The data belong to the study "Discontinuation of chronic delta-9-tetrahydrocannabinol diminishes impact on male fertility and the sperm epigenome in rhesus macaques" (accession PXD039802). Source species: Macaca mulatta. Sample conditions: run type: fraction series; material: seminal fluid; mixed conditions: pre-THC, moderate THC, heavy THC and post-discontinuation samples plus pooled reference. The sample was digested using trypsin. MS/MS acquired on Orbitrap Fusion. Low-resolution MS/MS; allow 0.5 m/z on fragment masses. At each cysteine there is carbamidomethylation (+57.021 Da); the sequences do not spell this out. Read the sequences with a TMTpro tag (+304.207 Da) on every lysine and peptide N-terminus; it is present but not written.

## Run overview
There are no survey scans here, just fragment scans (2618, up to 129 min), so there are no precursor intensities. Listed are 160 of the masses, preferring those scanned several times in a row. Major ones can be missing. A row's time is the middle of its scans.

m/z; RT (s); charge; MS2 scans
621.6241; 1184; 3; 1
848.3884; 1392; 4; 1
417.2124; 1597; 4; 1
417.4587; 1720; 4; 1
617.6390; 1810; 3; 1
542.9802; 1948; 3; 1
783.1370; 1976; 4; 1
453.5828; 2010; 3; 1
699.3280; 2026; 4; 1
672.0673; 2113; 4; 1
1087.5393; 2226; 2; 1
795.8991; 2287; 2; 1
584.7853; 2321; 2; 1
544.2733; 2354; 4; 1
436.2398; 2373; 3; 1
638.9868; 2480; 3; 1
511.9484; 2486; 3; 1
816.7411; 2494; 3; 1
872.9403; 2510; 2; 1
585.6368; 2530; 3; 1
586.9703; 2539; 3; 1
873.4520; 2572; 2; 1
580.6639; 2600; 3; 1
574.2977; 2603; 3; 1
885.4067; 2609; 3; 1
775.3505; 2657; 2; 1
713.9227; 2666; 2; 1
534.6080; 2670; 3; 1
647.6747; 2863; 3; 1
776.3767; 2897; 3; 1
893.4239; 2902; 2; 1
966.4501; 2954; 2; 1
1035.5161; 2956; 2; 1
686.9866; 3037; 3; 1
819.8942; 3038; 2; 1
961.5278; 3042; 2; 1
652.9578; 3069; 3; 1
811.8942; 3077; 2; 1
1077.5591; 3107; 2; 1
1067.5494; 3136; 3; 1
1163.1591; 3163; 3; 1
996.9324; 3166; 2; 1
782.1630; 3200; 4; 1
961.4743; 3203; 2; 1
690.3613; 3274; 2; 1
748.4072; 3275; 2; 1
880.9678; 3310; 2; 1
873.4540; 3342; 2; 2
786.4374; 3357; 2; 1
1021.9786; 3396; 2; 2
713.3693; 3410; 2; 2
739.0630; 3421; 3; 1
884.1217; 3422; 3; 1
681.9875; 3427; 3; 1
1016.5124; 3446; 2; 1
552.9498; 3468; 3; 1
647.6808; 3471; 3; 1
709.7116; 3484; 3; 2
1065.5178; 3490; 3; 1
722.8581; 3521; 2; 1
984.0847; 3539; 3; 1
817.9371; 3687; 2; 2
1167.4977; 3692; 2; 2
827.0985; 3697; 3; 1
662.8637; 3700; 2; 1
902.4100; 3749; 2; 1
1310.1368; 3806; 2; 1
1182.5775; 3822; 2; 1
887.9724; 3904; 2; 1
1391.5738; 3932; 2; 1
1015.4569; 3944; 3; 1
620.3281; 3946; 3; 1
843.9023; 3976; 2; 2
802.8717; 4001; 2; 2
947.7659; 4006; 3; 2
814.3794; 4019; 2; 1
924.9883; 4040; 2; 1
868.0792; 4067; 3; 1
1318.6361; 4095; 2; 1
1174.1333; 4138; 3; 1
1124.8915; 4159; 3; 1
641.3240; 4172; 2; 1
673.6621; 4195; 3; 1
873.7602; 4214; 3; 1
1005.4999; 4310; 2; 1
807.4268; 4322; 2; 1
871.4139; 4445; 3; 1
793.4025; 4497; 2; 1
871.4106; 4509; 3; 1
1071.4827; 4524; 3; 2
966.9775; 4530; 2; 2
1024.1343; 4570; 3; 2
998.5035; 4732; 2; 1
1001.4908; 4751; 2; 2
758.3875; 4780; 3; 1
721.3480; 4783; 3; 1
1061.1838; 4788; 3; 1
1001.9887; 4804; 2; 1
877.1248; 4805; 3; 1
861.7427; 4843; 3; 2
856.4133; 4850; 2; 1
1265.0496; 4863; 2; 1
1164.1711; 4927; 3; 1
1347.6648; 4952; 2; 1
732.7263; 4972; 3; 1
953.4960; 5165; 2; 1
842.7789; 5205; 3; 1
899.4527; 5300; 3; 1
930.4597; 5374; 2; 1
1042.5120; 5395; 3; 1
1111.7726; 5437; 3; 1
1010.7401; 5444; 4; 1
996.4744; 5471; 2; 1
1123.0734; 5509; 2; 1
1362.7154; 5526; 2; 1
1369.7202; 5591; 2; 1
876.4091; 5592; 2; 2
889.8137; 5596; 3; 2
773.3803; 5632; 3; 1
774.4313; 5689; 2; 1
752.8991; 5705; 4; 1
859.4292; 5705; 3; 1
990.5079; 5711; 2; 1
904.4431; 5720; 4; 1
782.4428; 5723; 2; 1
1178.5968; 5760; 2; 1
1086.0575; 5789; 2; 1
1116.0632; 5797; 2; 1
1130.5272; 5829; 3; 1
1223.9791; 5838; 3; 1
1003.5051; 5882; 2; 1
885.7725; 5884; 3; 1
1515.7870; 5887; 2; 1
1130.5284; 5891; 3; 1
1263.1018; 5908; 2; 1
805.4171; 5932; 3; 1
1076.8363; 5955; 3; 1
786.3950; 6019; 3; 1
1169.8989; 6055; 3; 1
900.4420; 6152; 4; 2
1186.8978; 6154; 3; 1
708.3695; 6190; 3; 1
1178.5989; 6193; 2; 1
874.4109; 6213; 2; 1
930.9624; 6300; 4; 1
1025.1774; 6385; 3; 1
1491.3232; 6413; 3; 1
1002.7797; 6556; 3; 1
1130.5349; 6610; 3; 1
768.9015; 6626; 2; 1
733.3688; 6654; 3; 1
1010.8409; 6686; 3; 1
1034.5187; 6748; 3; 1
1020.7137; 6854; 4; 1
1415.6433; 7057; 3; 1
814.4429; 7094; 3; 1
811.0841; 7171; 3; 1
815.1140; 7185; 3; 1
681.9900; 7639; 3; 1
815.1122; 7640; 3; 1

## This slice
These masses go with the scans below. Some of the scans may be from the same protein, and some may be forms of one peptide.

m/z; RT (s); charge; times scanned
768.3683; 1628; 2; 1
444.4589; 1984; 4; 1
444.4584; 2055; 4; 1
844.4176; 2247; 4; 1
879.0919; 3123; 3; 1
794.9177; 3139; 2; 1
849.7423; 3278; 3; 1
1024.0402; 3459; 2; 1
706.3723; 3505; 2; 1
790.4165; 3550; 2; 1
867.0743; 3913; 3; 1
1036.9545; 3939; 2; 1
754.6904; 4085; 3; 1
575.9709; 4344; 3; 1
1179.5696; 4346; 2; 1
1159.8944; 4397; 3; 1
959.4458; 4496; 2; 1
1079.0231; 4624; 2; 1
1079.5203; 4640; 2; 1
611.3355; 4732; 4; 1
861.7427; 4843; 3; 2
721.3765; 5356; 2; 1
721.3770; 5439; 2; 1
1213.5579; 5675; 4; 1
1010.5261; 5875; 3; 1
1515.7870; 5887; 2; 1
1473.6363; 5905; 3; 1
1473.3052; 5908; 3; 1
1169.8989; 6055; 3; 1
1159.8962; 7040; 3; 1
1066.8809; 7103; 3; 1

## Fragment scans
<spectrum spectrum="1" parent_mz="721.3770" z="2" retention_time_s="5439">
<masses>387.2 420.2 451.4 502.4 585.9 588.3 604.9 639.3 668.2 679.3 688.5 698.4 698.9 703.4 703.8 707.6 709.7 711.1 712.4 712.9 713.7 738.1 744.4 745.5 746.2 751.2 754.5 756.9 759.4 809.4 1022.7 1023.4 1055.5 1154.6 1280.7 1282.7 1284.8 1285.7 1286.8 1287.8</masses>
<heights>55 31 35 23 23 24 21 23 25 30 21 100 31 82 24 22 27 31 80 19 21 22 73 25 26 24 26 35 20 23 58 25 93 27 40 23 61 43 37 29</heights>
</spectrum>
Peptide matches:
1. DYDLEDVLR 0.98
From: Serpin domain-containing protein (EGK_18506, A0A5K1UMZ5)
Peak annotations: y3 387.2 | b1 420.2 | y4 502.4 | b3 698.4 | parent-H2O²⁺ 712.4 | y6 744.4 | y6 M+1 745.5 | y8 1022.7 | b6 1055.5 | b7 1154.6

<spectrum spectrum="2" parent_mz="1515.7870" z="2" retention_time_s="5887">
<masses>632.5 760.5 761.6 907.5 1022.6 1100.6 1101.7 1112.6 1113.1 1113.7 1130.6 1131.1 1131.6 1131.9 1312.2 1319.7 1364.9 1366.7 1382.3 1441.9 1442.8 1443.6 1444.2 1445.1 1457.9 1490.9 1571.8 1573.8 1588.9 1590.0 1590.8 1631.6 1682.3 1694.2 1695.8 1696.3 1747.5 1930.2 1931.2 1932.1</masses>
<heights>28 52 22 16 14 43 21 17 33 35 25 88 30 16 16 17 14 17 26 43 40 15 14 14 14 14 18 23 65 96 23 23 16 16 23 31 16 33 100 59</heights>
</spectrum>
Peptide matches:
1. EVVQPGWPEDPILNEDEVGGNK picked at isotope +1 0.85
From: Inactive ribonuclease-like protein 10 (RNASE10, F6T0X8)
Peak annotations: b3 632.5 | b4 760.5 | y6 907.5 | y7 1022.6 | b7 1100.6 | b7 M+1 1101.7 | b10 1441.9 | b10 M+1 1442.8 | y12-NH3 1571.8 | y12 1588.9 | y15 1930.2

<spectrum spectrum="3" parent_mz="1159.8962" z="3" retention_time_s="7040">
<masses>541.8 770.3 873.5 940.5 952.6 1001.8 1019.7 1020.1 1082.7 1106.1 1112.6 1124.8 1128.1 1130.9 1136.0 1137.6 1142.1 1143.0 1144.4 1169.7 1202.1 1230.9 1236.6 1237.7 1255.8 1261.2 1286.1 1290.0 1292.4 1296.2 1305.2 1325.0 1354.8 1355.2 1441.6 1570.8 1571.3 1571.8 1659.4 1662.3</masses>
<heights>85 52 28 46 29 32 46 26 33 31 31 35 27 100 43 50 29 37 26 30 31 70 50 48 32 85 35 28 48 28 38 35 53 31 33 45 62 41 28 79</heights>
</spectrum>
Peptide matches:
1. TEKN(+0.98)GEYSINYEGENTVAVSETDYR 0.70
2. TEKNGEYSIN(+0.98)YEGENTVAVSETDYR 0.15
The doubt is over which residue is modified.
From: Lipocalin 9 (LCN9, F7FKD8)
Peak annotations for the first candidate: b4²⁺ 541.8 | y6 770.3 | b10²⁺ 873.5 | y8 940.5 | b12²⁺ 1019.7 | b4 1082.7 | b14²⁺ 1112.6 | b15²⁺ 1169.7 | b18-H2O²⁺ 1296.2 | b18²⁺ 1305.2 | b19²⁺ 1354.8 | b23²⁺ 1570.8

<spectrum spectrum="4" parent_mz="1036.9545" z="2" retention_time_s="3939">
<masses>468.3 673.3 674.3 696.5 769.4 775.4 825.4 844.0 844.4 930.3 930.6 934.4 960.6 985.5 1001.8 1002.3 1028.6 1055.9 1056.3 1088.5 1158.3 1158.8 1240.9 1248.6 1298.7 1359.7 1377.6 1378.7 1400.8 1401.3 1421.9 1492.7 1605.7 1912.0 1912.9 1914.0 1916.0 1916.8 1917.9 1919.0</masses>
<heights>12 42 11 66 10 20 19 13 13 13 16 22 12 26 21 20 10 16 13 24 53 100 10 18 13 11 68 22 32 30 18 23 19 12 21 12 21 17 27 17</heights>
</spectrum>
Peptide matches:
1. YIDECPSEYYNCR 0.99
From: Beta-defensin (EGK_18674, G7N0G8)
Peak annotations: b1 468.3 | b3 696.5 | y5 775.4 | b4 825.4 | b5 985.5 | y8 1088.5 | y9 1248.6 | b8 1298.7 | y10-H2O 1359.7 | y10 1377.6 | y10 M+1 1378.7 | y11 1492.7 | y12 1605.7

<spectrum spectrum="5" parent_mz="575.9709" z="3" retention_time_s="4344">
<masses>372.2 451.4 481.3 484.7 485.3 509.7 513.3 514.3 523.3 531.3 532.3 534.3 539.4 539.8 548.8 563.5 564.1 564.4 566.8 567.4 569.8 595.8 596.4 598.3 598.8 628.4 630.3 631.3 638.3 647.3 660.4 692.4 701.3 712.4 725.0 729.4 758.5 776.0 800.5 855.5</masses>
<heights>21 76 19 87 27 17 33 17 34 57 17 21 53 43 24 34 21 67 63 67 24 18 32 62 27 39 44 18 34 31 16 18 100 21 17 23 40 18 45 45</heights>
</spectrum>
Peptide matches:
1. EEEYLQVDLQR 0.99
From: Epithelial discoidin domain-containing receptor 1 (DDR1, F7BW77)
Peak annotations: b5²⁺ 484.7 | y4 531.3 | y4 M+1 532.3 | b6-H2O²⁺ 539.8 | b6²⁺ 548.8 | b7²⁺ 598.3 | y5 630.3 | y5 M+1 631.3 | b3 692.4 | b9²⁺ 712.4 | y6 758.5 | b4 855.5

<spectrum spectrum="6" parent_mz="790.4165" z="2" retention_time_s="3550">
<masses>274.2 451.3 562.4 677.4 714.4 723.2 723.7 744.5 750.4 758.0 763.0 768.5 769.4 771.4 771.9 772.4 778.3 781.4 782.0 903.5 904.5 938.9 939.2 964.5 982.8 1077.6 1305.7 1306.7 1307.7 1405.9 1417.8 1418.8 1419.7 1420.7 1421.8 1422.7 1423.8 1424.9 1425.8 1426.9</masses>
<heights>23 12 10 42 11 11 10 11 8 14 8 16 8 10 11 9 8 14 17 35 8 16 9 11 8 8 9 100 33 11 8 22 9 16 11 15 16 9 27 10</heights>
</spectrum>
Peptide matches:
1. GLSDDTALNDVR 0.99
From: Vitelline membrane outer layer protein 1 homolog (VMO1, F7HR94)
Peak annotations: y2 274.2 | b3 562.4 | b4 677.4 | y7-NH3 771.4 | parent-H2O²⁺ 781.4 | y8 903.5 | y8 M+1 904.5 | b7 964.5 | b8 1077.6 | b10 1306.7 | b10 M+1 1307.7 | b11 1405.9

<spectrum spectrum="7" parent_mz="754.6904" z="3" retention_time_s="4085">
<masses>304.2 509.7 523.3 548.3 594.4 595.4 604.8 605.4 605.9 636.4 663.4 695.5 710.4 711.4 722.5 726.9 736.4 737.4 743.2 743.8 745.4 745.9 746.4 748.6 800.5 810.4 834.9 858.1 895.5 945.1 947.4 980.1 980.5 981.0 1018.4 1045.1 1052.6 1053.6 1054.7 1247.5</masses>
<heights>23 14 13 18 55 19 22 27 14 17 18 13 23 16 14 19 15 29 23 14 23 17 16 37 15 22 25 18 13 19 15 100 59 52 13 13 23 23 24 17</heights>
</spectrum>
Peptide matches:
1. AFAPGPGLGGDAHFDEDER 0.90
From: Peptidase metallopeptidase domain-containing protein (EGK_05766, A0A8J8XUI8)
Peak annotations: y2 304.2 | b2 523.3 | y4 548.3 | b3 594.4 | b3 M+1 595.4 | y5 or a4 663.4 | b13²⁺ 726.9 | b14²⁺ 800.5 | y6 810.4 | y16²⁺ 834.9 | b15²⁺ 858.1 | y7 947.4 | b17²⁺ 980.1 | y8 1018.4 | b9-H2O 1054.7 | y11 1247.5

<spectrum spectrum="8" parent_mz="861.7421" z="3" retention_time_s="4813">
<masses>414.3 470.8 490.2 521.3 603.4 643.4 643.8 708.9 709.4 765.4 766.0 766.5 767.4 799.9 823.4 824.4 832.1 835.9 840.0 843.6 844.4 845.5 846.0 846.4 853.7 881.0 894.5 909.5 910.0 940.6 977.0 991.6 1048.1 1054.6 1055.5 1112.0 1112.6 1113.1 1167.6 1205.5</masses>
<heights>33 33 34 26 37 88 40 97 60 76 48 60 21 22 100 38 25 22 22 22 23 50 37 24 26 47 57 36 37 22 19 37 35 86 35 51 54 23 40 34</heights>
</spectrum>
Peptide matches:
1. GAGHEAITEDMLCAGYLEGER 0.99
From: Serine protease 22 (PRSS22, A0A1D5R5A4)
Peak annotations: b6²⁺ 414.3 | b7²⁺ 470.8 | y4 490.2 | b8²⁺ 521.3 | y5 603.4 | b10²⁺ 643.4 | b11²⁺ 708.9 | b12²⁺ 765.4 | y7 823.4 | y7 M+1 824.4 | b13²⁺ 845.5 | b14²⁺ 881.0 | y8 894.5 | b15²⁺ 909.5 | b7 940.6 | y9 1054.6 | y9 M+1 1055.5 | y10 1167.6 | b20²⁺ 1205.5

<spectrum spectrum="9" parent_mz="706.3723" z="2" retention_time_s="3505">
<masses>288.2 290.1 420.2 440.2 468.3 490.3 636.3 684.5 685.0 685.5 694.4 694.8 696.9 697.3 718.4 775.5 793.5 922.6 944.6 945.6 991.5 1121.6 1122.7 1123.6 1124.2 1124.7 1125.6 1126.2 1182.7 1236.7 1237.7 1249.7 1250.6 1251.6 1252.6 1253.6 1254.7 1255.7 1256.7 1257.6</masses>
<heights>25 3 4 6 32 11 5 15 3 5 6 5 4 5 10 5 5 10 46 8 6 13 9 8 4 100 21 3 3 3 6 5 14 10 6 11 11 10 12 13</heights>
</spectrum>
Peptide matches:
1. YLPDELSDR 0.55
From: LON peptidase N-terminal domain and ring finger 2 (LONRF2, F7HKG3), if the peptide is right
Peak annotations: y2 290.1 | a1 440.2 | b1 468.3 | y4 490.3 | b4-H2O 775.5 | b4 793.5 | b5 922.6 | y8 944.6 | y8 M+1 945.6 | b7 1122.7 | b7 M+1 1123.6 | b8 1237.7

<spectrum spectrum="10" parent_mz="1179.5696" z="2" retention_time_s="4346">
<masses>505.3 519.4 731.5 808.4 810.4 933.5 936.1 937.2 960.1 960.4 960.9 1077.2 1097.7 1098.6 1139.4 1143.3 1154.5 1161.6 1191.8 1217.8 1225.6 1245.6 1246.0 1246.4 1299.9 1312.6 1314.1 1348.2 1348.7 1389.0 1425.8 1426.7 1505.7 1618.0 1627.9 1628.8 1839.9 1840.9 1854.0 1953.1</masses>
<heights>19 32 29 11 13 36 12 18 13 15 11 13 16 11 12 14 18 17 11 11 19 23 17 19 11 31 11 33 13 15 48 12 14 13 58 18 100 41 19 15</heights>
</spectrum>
Peptide matches:
1. TIPDSDISASSSWSDSTAAR 0.90
From: Epithelial discoidin domain-containing receptor 1 (DDR1, F7BW77)
Peak annotations: y5 505.3 | b2 519.4 | b4 731.5 | b6 933.5 | y11 1154.5 | y12 1225.6 | y13 1312.6 | y14 1425.8 | y14 M+1 1426.7 | y16 1627.9 | y16 M+1 1628.8 | y18 1839.9 | y18 M+1 1840.9 | b15 1854.0 | y19 1953.1

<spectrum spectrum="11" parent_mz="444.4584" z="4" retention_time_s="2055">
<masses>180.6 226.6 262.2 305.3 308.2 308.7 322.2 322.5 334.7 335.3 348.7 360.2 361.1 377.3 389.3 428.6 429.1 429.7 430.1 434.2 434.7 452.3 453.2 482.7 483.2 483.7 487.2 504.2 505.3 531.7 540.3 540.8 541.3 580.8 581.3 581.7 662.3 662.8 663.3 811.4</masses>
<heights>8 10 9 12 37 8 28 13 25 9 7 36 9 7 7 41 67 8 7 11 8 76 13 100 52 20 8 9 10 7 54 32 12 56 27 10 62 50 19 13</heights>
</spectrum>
Peptide matches:
1. M(+15.99)PFDPHDTHDSR 0.99
From: Serpin domain-containing protein (EGK_18506, A0A5K1UMZ5)
Peak annotations: y2 262.2 | y5²⁺ 308.2 | y8³⁺ 322.2 | b3²⁺ 348.7 | y3 377.3 | y7²⁺ 434.2 | b1 452.3 | b1 M+1 453.2 | y8²⁺ 482.7 | y9²⁺ 540.3 | b7²⁺ 580.8 | y11²⁺ 662.3 | b4 811.4

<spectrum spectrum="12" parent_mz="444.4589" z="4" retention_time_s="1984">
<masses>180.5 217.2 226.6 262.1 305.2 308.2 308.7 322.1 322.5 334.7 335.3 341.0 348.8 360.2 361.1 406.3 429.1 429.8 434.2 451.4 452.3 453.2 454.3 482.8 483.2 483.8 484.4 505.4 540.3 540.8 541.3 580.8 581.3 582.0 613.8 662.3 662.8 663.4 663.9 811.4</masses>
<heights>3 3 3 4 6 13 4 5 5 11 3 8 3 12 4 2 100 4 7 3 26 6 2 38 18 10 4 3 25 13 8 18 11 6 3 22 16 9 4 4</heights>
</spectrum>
Same precursor as scan 11. Shared peaks include that scan's b4, b7²⁺, y2, y5²⁺, y7²⁺, y8²⁺, y9²⁺ and y11²⁺.
Peptide matches:
1. M(+15.99)PFDPHDTHDSR 0.99
From: Serpin domain-containing protein (EGK_18506, A0A5K1UMZ5)
Peak annotations: y2 262.1 | y5²⁺ 308.2 | y3-NH3 360.2 | y3-NH3 M+1 361.1 | y7²⁺ 434.2 | b1 452.3 | b1 M+1 453.2 | y8²⁺ 482.8 | y9²⁺ 540.3 | b7²⁺ 580.8 | y10²⁺ 613.8 | y11²⁺ 662.3 | b4 811.4

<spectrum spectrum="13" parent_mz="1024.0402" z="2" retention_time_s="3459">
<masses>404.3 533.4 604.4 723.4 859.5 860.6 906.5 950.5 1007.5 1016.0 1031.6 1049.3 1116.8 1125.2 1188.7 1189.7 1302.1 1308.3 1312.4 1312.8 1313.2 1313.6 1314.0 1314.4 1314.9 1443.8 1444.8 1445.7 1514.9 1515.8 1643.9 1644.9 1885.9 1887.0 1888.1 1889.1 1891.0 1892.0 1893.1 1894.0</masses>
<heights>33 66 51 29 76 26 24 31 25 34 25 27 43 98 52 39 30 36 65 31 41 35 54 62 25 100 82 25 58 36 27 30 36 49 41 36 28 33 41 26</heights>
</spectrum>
Peptide matches:
1. VEAPTTLGDNTAANNVR 0.90
From: Vitelline membrane outer layer protein 1 homolog (VMO1, F7HR94)
Peak annotations: b1 404.3 | b2 533.4 | b3 604.4 | y8 859.5 | y8 M+1 860.6 | y10 1031.6 | b9 1188.7 | b9 M+1 1189.7 | y14 1443.8 | y14 M+1 1444.8 | y15 1514.9 | y15 M+1 1515.8 | y16 1643.9 | y16 M+1 1644.9

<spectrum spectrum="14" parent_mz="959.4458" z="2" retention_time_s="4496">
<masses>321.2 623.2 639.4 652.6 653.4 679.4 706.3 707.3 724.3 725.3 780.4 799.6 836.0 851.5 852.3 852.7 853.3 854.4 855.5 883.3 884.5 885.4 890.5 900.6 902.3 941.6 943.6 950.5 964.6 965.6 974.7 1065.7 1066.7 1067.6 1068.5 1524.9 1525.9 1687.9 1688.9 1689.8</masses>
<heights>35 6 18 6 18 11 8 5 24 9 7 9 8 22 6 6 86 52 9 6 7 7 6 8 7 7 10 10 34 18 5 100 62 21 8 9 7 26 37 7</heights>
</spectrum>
Peptide matches:
1. M(+15.99)VQTALTPDSCYPD 0.99
From: Joining chain of multimeric IgA and IgM (JCHAIN, A0A5F7ZI29)
Peak annotations: y5-H2O 623.2 | b3 679.4 | b4 780.4 | b5 851.5 | y7 853.3 | y7 M+1 854.4 | parent-H2O²⁺ 950.5 | b6 964.6 | b6 M+1 965.6 | b7 1065.7 | b7 M+1 1066.7 | b11 1524.9 | b11 M+1 1525.9 | b12 1687.9

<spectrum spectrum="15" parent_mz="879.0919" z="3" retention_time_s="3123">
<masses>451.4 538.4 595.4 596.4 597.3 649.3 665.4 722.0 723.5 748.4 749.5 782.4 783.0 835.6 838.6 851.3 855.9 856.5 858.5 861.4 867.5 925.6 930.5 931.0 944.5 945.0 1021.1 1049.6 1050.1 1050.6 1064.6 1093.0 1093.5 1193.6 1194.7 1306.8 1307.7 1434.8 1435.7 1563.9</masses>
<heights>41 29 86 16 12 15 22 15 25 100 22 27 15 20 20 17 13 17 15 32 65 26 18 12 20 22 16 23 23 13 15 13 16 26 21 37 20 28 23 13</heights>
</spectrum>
Peptide matches: unidentified

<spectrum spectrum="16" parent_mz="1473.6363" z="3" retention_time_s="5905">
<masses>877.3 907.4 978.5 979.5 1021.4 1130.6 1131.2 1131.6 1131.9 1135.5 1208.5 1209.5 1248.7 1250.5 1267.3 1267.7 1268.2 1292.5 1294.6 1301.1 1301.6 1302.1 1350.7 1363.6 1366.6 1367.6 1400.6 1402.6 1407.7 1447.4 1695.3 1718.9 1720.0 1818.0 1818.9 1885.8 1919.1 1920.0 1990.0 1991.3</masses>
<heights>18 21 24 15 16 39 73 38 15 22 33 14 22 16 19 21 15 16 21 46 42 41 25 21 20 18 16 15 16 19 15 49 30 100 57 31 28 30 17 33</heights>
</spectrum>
Peptide matches:
1. CDPTEVELDN(+0.98)QIVTATQSNICDEDSATETCYTYDR 0.20
2. CDPTEVELDNQ(+0.98)IVTATQSNICDEDSATETCYTYDR 0.15
3. CDPTEVELDNQIVTATQSN(+0.98)ICDEDSATETCYTYDR 0.15
4. CDPTEVELDNQIVTATQSNICDEDSATETCYTYDR picked at isotope +1 0.15
From: Joining chain of multimeric IgA and IgM (JCHAIN, A0A5F7ZI29), if the peptide is right
Peak annotations for the first candidate: y6 877.3 | b5 907.4 | y7 978.5 | y7 M+1 979.5 | b7 1135.5 | y9 1208.5 | y9 M+1 1209.5 | b8 1248.7 | y21²⁺ 1250.5 | b20²⁺ 1267.7 | y22²⁺ 1301.1 | y23²⁺ 1350.7 | b9 1363.6 | y11 1366.6 | y11 M+1 1367.6 | y15 1885.8

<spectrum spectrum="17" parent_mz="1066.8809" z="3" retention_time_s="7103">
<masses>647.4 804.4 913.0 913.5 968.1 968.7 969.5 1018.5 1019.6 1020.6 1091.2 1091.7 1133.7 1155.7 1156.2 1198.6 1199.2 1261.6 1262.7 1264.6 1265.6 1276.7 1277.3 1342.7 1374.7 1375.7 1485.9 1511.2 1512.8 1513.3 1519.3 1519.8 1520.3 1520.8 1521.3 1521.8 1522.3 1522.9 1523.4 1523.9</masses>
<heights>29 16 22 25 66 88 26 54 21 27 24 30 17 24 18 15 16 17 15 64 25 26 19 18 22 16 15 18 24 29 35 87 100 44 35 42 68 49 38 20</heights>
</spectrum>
Peptide matches:
1. EQELSEEDKQLQDELEMLVER 0.99
From: 26S proteasome non-ATPase regulatory subunit 2 (PSMD2, F6R1X3)
Peak annotations: y5 647.4 | b4 804.4 | b10²⁺ 913.0 | y13²⁺ 968.1 | y8 1018.5 | y8 M+1 1019.6 | b6 1020.6 | b13²⁺ 1091.2 | y9 1133.7 | b14²⁺ 1155.7 | y17²⁺ 1198.6 | y10 1261.6 | y10 M+1 1262.7 | b8 1264.6 | b8 M+1 1265.6 | b16²⁺ 1276.7 | y11 1374.7 | y11 M+1 1375.7 | b20²⁺ 1512.8

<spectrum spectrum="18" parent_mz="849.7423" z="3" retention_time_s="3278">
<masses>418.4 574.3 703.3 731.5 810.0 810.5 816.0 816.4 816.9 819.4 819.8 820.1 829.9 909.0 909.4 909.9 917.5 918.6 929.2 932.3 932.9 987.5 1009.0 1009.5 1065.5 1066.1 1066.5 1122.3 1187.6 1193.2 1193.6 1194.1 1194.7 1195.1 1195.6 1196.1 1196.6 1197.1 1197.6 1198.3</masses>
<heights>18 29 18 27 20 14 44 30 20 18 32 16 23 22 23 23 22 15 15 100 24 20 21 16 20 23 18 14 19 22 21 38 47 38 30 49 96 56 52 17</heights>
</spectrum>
Peptide matches:
1. LLAEGEGCAPCRPEECAAPR 0.90
From: Kazal type serine peptidase inhibitor domain 1 (KAZALD1, F7EKF9)
Peak annotations: b1 418.4 | y5 574.3 | y6 703.3 | b4 731.5 | b12²⁺ 810.0 | y14²⁺ 816.0 | y16²⁺ 909.0 | b6 917.5 | b6 M+1 918.6 | b15²⁺ 987.5 | y18²⁺ 1009.0 | y19²⁺ 1065.5

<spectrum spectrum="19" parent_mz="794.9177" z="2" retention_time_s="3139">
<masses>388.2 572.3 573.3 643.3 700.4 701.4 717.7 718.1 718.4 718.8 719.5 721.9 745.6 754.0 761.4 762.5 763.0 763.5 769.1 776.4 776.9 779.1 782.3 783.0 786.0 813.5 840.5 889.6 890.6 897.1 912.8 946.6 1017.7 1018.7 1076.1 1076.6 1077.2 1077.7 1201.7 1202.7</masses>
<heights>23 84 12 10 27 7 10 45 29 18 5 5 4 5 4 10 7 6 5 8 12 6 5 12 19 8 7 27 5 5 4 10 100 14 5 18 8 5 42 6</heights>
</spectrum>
Peptide matches:
1. AQGSGALGAPSPGSGA 0.90
From: Serine protease 22 (PRSS22, A0A1D5R5A4)
Peak annotations: y5 388.2 | y7 572.3 | y7 M+1 573.3 | y8 643.3 | y9 700.4 | y9 M+1 701.4 | b6 776.4 | parent-H2O²⁺ 786.0 | y10 813.5 | b7 889.6 | b7 M+1 890.6 | b8 946.6 | b9 1017.7 | b9 M+1 1018.7 | b11 1201.7 | b11 M+1 1202.7

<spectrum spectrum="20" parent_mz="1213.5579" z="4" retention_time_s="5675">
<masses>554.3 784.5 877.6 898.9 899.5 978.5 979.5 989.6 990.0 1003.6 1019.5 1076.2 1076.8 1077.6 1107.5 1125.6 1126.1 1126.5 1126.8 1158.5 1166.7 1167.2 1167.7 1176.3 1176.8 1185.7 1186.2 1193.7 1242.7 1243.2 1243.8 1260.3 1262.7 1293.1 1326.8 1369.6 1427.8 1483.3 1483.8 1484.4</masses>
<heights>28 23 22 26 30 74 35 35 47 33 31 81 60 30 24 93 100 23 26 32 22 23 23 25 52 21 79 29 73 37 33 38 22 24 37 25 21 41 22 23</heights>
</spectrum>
Peptide matches:
1. KCDPTEVELDNQIVTATQSNICDEDSATETCYTYDR picked at isotope +1 0.45
2. KCDPTEVELDNQIVTATQSN(+0.98)ICDEDSATETCYTYDR 0.10
3. KCDPTEVELDNQIVTATQ(+0.98)SNICDEDSATETCYTYDR 0.10
4. KCDPTEVELDN(+0.98)QIVTATQSNICDEDSATETCYTYDR 0.05
From: Joining chain of multimeric IgA and IgM (JCHAIN, A0A5F7ZI29), if the peptide is right
Peak annotations for the first candidate: y4 554.3 | b8²⁺ 784.5 | b10²⁺ 898.9 | y7 978.5 | y7 M+1 979.5 | b12²⁺ 1019.5 | b13²⁺ 1076.2 | y8 1107.5 | b14²⁺ 1125.6 | b15²⁺ 1176.3 | b5-NH3 1193.7 | b19²⁺ 1369.6 | b21²⁺ 1483.3

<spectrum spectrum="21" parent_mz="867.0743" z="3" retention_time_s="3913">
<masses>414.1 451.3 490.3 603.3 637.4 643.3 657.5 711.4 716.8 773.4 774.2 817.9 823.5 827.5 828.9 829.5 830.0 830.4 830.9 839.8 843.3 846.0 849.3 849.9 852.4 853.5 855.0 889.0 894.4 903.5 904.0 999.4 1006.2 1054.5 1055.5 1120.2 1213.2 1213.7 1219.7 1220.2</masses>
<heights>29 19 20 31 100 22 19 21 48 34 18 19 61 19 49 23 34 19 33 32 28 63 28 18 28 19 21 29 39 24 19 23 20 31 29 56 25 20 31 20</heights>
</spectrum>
Relative to scan 8, the neutral mass is about 16.00 Da heavier. The peaks in common include that scan's b6²⁺, b10²⁺, y5, y7, y8 and y9. Moved by the same mass, divided by the ion's charge: scan 8's b11²⁺ to 716.8, b12²⁺ to 773.4, b14²⁺ to 889.0, b20²⁺ to 1213.2.
Peptide matches:
1. GAGHEAITEDM(+15.99)LCAGYLEGER 0.99
From: Serine protease 22 (PRSS22, A0A1D5R5A4)
Peak annotations: b6²⁺ 414.1 | y4 or b3 490.3 | y5 603.3 | b10²⁺ 643.3 | b11²⁺ 716.8 | b12²⁺ 773.4 | y7 823.5 | b6 827.5 | b14²⁺ 889.0 | y8 894.4 | b16²⁺ 999.4 | y9 1054.5 | b18²⁺ 1120.2 | b20²⁺ 1213.2

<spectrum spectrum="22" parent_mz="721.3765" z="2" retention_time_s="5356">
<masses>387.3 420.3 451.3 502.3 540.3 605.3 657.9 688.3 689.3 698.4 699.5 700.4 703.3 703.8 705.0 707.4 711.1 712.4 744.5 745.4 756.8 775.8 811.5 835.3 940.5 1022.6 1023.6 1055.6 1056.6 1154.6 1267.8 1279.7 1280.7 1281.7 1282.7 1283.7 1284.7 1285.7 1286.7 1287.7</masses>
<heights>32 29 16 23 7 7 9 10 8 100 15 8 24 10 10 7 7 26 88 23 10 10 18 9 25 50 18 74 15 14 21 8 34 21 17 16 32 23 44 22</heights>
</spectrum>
Same precursor as scan 1. The peaks in common include that scan's b1, b3, b6, b7, y3, y4, y6 and y8.
Peptide matches:
1. DYDLEDVLR 0.99
From: Serpin domain-containing protein (EGK_18506, A0A5K1UMZ5)
Peak annotations: y3 387.3 | b1 420.3 | y4 502.3 | b3 698.4 | b3 M+1 699.5 | parent-H2O²⁺ 712.4 | y6 744.5 | y6 M+1 745.4 | b4 811.5 | b5 940.5 | y8 1022.6 | y8 M+1 1023.6 | b6 1055.6 | b6 M+1 1056.6 | b7 1154.6 | b8 1267.8

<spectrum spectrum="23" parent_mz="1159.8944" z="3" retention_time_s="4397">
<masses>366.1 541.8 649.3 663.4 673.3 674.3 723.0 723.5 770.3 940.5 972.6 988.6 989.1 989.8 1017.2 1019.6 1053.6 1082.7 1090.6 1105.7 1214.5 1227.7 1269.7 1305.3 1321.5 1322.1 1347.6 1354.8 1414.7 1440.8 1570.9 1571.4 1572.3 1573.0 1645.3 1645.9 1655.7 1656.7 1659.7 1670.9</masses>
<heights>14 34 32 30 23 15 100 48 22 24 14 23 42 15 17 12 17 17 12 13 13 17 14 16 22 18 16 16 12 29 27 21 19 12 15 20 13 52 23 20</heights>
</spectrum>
Peptide matches:
1. TEKN(+0.98)GEYSINYEGENTVAVSETDYR 0.85
From: Lipocalin 9 (LCN9, F7FKD8)
Peak annotations: b4²⁺ 541.8 | y6 770.3 | y8 940.5 | b12²⁺ 1019.6 | b4 1082.7 | y19²⁺ 1105.7 | b17²⁺ 1269.7 | b18²⁺ 1305.3 | b19²⁺ 1354.8 | b7-NH3 1414.7 | y13 1440.8 | b23²⁺ 1570.9

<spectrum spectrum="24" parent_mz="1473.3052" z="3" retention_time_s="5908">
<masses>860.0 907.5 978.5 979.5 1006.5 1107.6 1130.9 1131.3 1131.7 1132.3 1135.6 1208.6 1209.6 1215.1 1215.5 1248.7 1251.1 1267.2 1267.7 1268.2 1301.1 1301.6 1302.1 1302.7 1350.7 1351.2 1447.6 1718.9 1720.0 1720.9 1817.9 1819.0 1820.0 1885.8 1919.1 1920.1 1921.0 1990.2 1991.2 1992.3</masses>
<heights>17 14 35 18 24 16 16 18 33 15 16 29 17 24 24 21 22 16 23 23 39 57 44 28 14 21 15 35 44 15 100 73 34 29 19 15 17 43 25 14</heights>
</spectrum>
Peptide matches:
1. CDPTEVELDNQIVTATQSNICDEDSATETCYTYDR 0.90
From: Joining chain of multimeric IgA and IgM (JCHAIN, A0A5F7ZI29)
Peak annotations: b5 907.5 | y7 978.5 | y7 M+1 979.5 | b6 1006.5 | y8 1107.6 | b7 1135.6 | y9 1208.6 | y9 M+1 1209.6 | y20²⁺ 1215.1 | b8 1248.7 | b20²⁺ 1267.2 | y22²⁺ 1301.1 | y23²⁺ 1350.7 | b12 1718.9 | b12 M+1 1720.0 | b13 1817.9 | b13 M+1 1819.0 | y15 1885.8 | b14 1919.1 | b15 1990.2 | b15 M+1 1991.2

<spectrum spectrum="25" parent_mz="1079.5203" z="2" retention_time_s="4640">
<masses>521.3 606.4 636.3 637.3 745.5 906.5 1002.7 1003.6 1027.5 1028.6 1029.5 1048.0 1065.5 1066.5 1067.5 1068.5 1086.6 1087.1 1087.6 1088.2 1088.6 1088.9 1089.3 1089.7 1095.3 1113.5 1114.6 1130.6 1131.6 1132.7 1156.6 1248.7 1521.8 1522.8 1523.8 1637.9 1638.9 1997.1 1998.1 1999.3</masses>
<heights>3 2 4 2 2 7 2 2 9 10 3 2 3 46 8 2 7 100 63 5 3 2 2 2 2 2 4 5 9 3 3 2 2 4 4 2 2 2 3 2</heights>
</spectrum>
Peptide matches:
1. TDDYLDQ(+0.98)PCLETINR 0.65
2. TDDYLDQPCLETIN(+0.98)R 0.05
The doubt is over which residue is modified.
From: a variant or close relative of Rab GDP dissociation inhibitor (EGK_19428, G7N1I8), if the peptide is right
Peak annotations for the first candidate: b2 521.3 | b3 636.3 | b3 M+1 637.3 | y6 745.5 | b6 1027.5 | y9-H2O 1113.5 | y9-NH3 1114.6 | y9 1131.6 | y9 M+1 1132.7 | b7 1156.6 | y12 1522.8 | y12 M+1 1523.8

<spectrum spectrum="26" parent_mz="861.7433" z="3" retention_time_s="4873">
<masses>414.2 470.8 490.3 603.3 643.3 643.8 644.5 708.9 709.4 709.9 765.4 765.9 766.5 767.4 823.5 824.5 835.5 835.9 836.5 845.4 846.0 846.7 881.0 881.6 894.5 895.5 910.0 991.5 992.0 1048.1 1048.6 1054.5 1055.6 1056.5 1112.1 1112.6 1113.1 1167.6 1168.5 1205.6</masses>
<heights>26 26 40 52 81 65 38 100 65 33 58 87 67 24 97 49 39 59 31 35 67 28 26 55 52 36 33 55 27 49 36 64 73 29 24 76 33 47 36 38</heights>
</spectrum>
Same precursor as scan 8. Recurring here: scan 8's b13²⁺, b14²⁺, y4, y5, y7, y8, y9 and y10.
Peptide matches:
1. GAGHEAITEDMLCAGYLEGER 0.99
From: Serine protease 22 (PRSS22, A0A1D5R5A4)
Peak annotations: b6²⁺ 414.2 | b7²⁺ 470.8 | y4 490.3 | y5 603.3 | b10²⁺ 643.3 | b11²⁺ 708.9 | b12²⁺ 765.4 | y6 766.5 | y6 M+1 767.4 | y7 823.5 | y7 M+1 824.5 | b13²⁺ 845.4 | b14²⁺ 881.0 | y8 894.5 | y8 M+1 895.5 | y9 1054.5 | y10 1167.6 | y10 M+1 1168.5

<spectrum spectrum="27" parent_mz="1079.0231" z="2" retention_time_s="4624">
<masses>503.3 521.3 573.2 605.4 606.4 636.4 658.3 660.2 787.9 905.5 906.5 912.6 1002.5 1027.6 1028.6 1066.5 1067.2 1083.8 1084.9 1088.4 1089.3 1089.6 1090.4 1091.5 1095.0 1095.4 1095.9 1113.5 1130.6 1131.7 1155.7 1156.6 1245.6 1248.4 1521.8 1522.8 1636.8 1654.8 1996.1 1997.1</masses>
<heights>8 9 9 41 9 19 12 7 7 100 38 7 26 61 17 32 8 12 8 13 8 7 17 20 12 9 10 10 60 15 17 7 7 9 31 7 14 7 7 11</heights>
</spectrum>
Peptide matches:
1. TDDYLDQPCLETINR 0.99
From: a variant or close relative of Rab GDP dissociation inhibitor (EGK_19428, G7N1I8)
Peak annotations: b2 521.3 | b3 636.4 | y7 905.5 | y7 M+1 906.5 | b5 912.6 | y8 1002.5 | b6 1027.6 | b6 M+1 1028.6 | y9-NH3 1113.5 | y9 1130.6 | y9 M+1 1131.7 | b7 1155.7 | b7 M+1 1156.6 | y10 1245.6 | y12 1521.8 | y12 M+1 1522.8 | y13 1636.8 | b11 1654.8

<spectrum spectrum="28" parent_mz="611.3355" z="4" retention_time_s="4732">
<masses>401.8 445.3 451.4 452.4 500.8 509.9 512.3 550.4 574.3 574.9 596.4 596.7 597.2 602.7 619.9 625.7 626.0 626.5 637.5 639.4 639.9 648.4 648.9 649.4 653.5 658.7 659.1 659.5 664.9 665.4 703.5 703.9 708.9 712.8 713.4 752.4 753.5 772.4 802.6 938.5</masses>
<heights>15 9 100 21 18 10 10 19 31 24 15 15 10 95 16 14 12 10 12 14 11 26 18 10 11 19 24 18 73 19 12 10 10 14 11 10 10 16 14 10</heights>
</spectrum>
Peptide matches:
1. AVLDVSEEGTEASAATGVK 0.90
From: Serpin domain-containing protein (EGK_18506, A0A5K1UMZ5)
Peak annotations: y1 451.4 | y1 M+1 452.4 | y2 550.4 | b8²⁺ 574.3 | b9²⁺ 602.7 | y10²⁺ 619.9 | y11²⁺ 648.4 | b10²⁺ 653.5 | b4 703.5 | y12²⁺ 712.8 | b12²⁺ 753.5 | b5 802.6

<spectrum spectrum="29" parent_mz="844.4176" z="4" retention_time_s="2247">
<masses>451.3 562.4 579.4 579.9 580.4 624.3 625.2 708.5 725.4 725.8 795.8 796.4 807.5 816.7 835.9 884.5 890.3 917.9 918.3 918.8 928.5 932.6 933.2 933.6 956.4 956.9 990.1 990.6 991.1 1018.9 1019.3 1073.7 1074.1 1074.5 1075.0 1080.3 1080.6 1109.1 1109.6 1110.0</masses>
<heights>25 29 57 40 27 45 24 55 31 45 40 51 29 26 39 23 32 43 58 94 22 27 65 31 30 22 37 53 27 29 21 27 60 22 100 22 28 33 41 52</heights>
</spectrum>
Peptide matches: not identified

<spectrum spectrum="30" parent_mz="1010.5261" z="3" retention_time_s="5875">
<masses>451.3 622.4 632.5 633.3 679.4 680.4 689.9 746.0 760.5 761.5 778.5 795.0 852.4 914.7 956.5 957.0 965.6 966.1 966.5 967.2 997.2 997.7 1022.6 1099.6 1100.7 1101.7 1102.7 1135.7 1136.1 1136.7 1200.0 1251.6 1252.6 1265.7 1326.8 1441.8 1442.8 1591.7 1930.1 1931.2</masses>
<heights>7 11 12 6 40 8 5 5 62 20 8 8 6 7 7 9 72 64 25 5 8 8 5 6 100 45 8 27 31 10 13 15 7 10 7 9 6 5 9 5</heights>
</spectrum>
Peptide matches:
1. EVVQPGWPEDPILNEDEVGGNK 0.99
From: Inactive ribonuclease-like protein 10 (RNASE10, F6T0X8)
Peak annotations: y1 451.3 | y3 622.4 | b3 632.5 | b3 M+1 633.3 | y4 679.4 | y4 M+1 680.4 | y10²⁺ 689.9 | b4 760.5 | y5 778.5 | y12²⁺ 795.0 | y13²⁺ 852.4 | b6 914.7 | y15-H2O²⁺ 956.5 | y15²⁺ 965.6 | y7 1022.6 | b7 1100.7 | b7 M+1 1101.7 | y18²⁺ 1135.7 | y19²⁺ 1200.0 | y9 1265.7 | b9 1326.8 | b10 1441.8 | b10 M+1 1442.8 | y15 1930.1 | y15 M+1 1931.2

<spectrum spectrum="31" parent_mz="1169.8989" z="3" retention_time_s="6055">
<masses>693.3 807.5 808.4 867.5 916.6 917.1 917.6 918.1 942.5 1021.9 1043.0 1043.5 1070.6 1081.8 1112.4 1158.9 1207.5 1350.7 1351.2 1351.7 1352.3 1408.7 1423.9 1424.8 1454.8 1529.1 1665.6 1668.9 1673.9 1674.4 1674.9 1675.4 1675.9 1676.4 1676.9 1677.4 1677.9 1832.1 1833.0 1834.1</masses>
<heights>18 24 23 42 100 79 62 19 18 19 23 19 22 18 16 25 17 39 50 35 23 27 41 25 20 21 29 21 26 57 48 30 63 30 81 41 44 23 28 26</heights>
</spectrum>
Peptide matches: no confident match

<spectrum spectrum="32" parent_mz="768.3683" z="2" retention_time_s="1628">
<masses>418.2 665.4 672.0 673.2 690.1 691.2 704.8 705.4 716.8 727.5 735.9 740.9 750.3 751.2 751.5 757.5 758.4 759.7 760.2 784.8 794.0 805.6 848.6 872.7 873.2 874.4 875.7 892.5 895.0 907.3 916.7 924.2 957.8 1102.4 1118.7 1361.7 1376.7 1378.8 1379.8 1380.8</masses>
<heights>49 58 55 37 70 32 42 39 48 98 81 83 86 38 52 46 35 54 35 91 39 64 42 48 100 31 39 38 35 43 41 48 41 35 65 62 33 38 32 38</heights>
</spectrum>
Peptide matches:
1. ENPTQEDQDR 0.45
From: Serpin domain-containing protein (EGK_18506, A0A5K1UMZ5), if the peptide is right
Peak annotations: y3 418.2 | parent-H2O²⁺ 759.7 | y9 1102.4 | b7 1118.7 | b9 1361.7

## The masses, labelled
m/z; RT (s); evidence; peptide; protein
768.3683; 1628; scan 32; ENPTQEDQDR (only a guess); Serpin domain-containing protein (A0A5K1UMZ5), if the peptide is right
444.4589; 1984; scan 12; M(+15.99)PFDPHDTHDSR; Serpin domain-containing protein (A0A5K1UMZ5)
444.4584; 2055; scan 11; M(+15.99)PFDPHDTHDSR; Serpin domain-containing protein (A0A5K1UMZ5)
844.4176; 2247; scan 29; not assigned; -
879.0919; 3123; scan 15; not assigned; -
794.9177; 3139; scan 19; AQGSGALGAPSPGSGA; PRSS22
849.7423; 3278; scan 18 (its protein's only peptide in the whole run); LLAEGEGCAPCRPEECAAPR; KAZALD1 (rests on one peptide)
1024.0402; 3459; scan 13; VEAPTTLGDNTAANNVR; VMO1
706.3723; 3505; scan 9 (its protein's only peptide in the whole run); YLPDELSDR (uncertain); LONRF2, if the peptide is right (rests on one peptide)
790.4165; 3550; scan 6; GLSDDTALNDVR; VMO1
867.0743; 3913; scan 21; GAGHEAITEDM(+15.99)LCAGYLEGER; PRSS22
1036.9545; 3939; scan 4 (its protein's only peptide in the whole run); YIDECPSEYYNCR; Beta-defensin (G7N0G8) (rests on one peptide)
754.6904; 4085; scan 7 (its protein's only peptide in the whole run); AFAPGPGLGGDAHFDEDER; Peptidase metallopeptidase domain-containing protein (A0A8J8XUI8) (rests on one peptide)
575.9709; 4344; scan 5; EEEYLQVDLQR; DDR1
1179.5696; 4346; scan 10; TIPDSDISASSSWSDSTAAR; DDR1
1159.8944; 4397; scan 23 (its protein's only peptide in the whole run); TEKN(+0.98)GEYSINYEGENTVAVSETDYR; LCN9 (rests on one peptide)
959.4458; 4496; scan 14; M(+15.99)VQTALTPDSCYPD; JCHAIN
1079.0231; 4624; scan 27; TDDYLDQPCLETINR; a variant or close relative of Rab GDP dissociation inhibitor (G7N1I8)
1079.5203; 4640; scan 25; TDDYLDQ(+0.98)PCLETINR (uncertain); a variant or close relative of Rab GDP dissociation inhibitor (G7N1I8), if the peptide is right
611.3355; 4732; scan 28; AVLDVSEEGTEASAATGVK; Serpin domain-containing protein (A0A5K1UMZ5)
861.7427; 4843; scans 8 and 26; GAGHEAITEDMLCAGYLEGER; PRSS22
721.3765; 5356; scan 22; DYDLEDVLR; Serpin domain-containing protein (A0A5K1UMZ5)
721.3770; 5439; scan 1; DYDLEDVLR; Serpin domain-containing protein (A0A5K1UMZ5)
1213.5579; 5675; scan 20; KCDPTEVELDNQIVTATQSNICDEDSATETCYTYDR picked at isotope +1 (only a guess); JCHAIN, if the peptide is right
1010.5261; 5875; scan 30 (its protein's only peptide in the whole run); EVVQPGWPEDPILNEDEVGGNK; RNASE10 (rests on one peptide)
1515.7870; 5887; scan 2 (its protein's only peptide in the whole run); EVVQPGWPEDPILNEDEVGGNK picked at isotope +1; RNASE10 (rests on one peptide)
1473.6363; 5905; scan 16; CDPTEVELDN(+0.98)QIVTATQSNICDEDSATETCYTYDR (only a guess); JCHAIN, if the peptide is right
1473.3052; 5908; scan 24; CDPTEVELDNQIVTATQSNICDEDSATETCYTYDR; JCHAIN
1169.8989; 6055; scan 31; not assigned; -
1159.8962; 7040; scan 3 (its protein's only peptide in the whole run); TEKN(+0.98)GEYSINYEGENTVAVSETDYR (site uncertain); LCN9 (rests on one peptide)
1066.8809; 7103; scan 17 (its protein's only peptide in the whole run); EQELSEEDKQLQDELEMLVER; PSMD2 (rests on one peptide)

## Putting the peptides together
- Scans 1, 11, 12, 22 and 28: 3 peptides of Serpin domain-containing protein (EGK_18506, A0A5K1UMZ5). These scans cover residues 244-255, 346-354 and 386-404 of its 448 residues. Scan 32 may belong here too.
- Scans 5 and 10: 2 peptides of Epithelial discoidin domain-containing receptor 1 (DDR1, F7BW77). These scans cover residues 67-86 and 109-119 of its 939 residues.
- Scans 6 and 13: 2 peptides of Vitelline membrane outer layer protein 1 homolog (VMO1, F7HR94). These scans cover residues 127-143 and 185-196 of its 202 residues.
- Scans 8, 19, 21 and 26: 2 peptides of Serine protease 22 (PRSS22, A0A1D5R5A4). These scans cover residues 321-341 and 404-419 of its 423 residues.
- Scans 14 and 24: 2 peptides of Joining chain of multimeric IgA and IgM (JCHAIN, A0A5F7ZI29). These scans cover residues 150-184 and 202-215 of its 215 residues. Scans 16 and 20 may belong here too.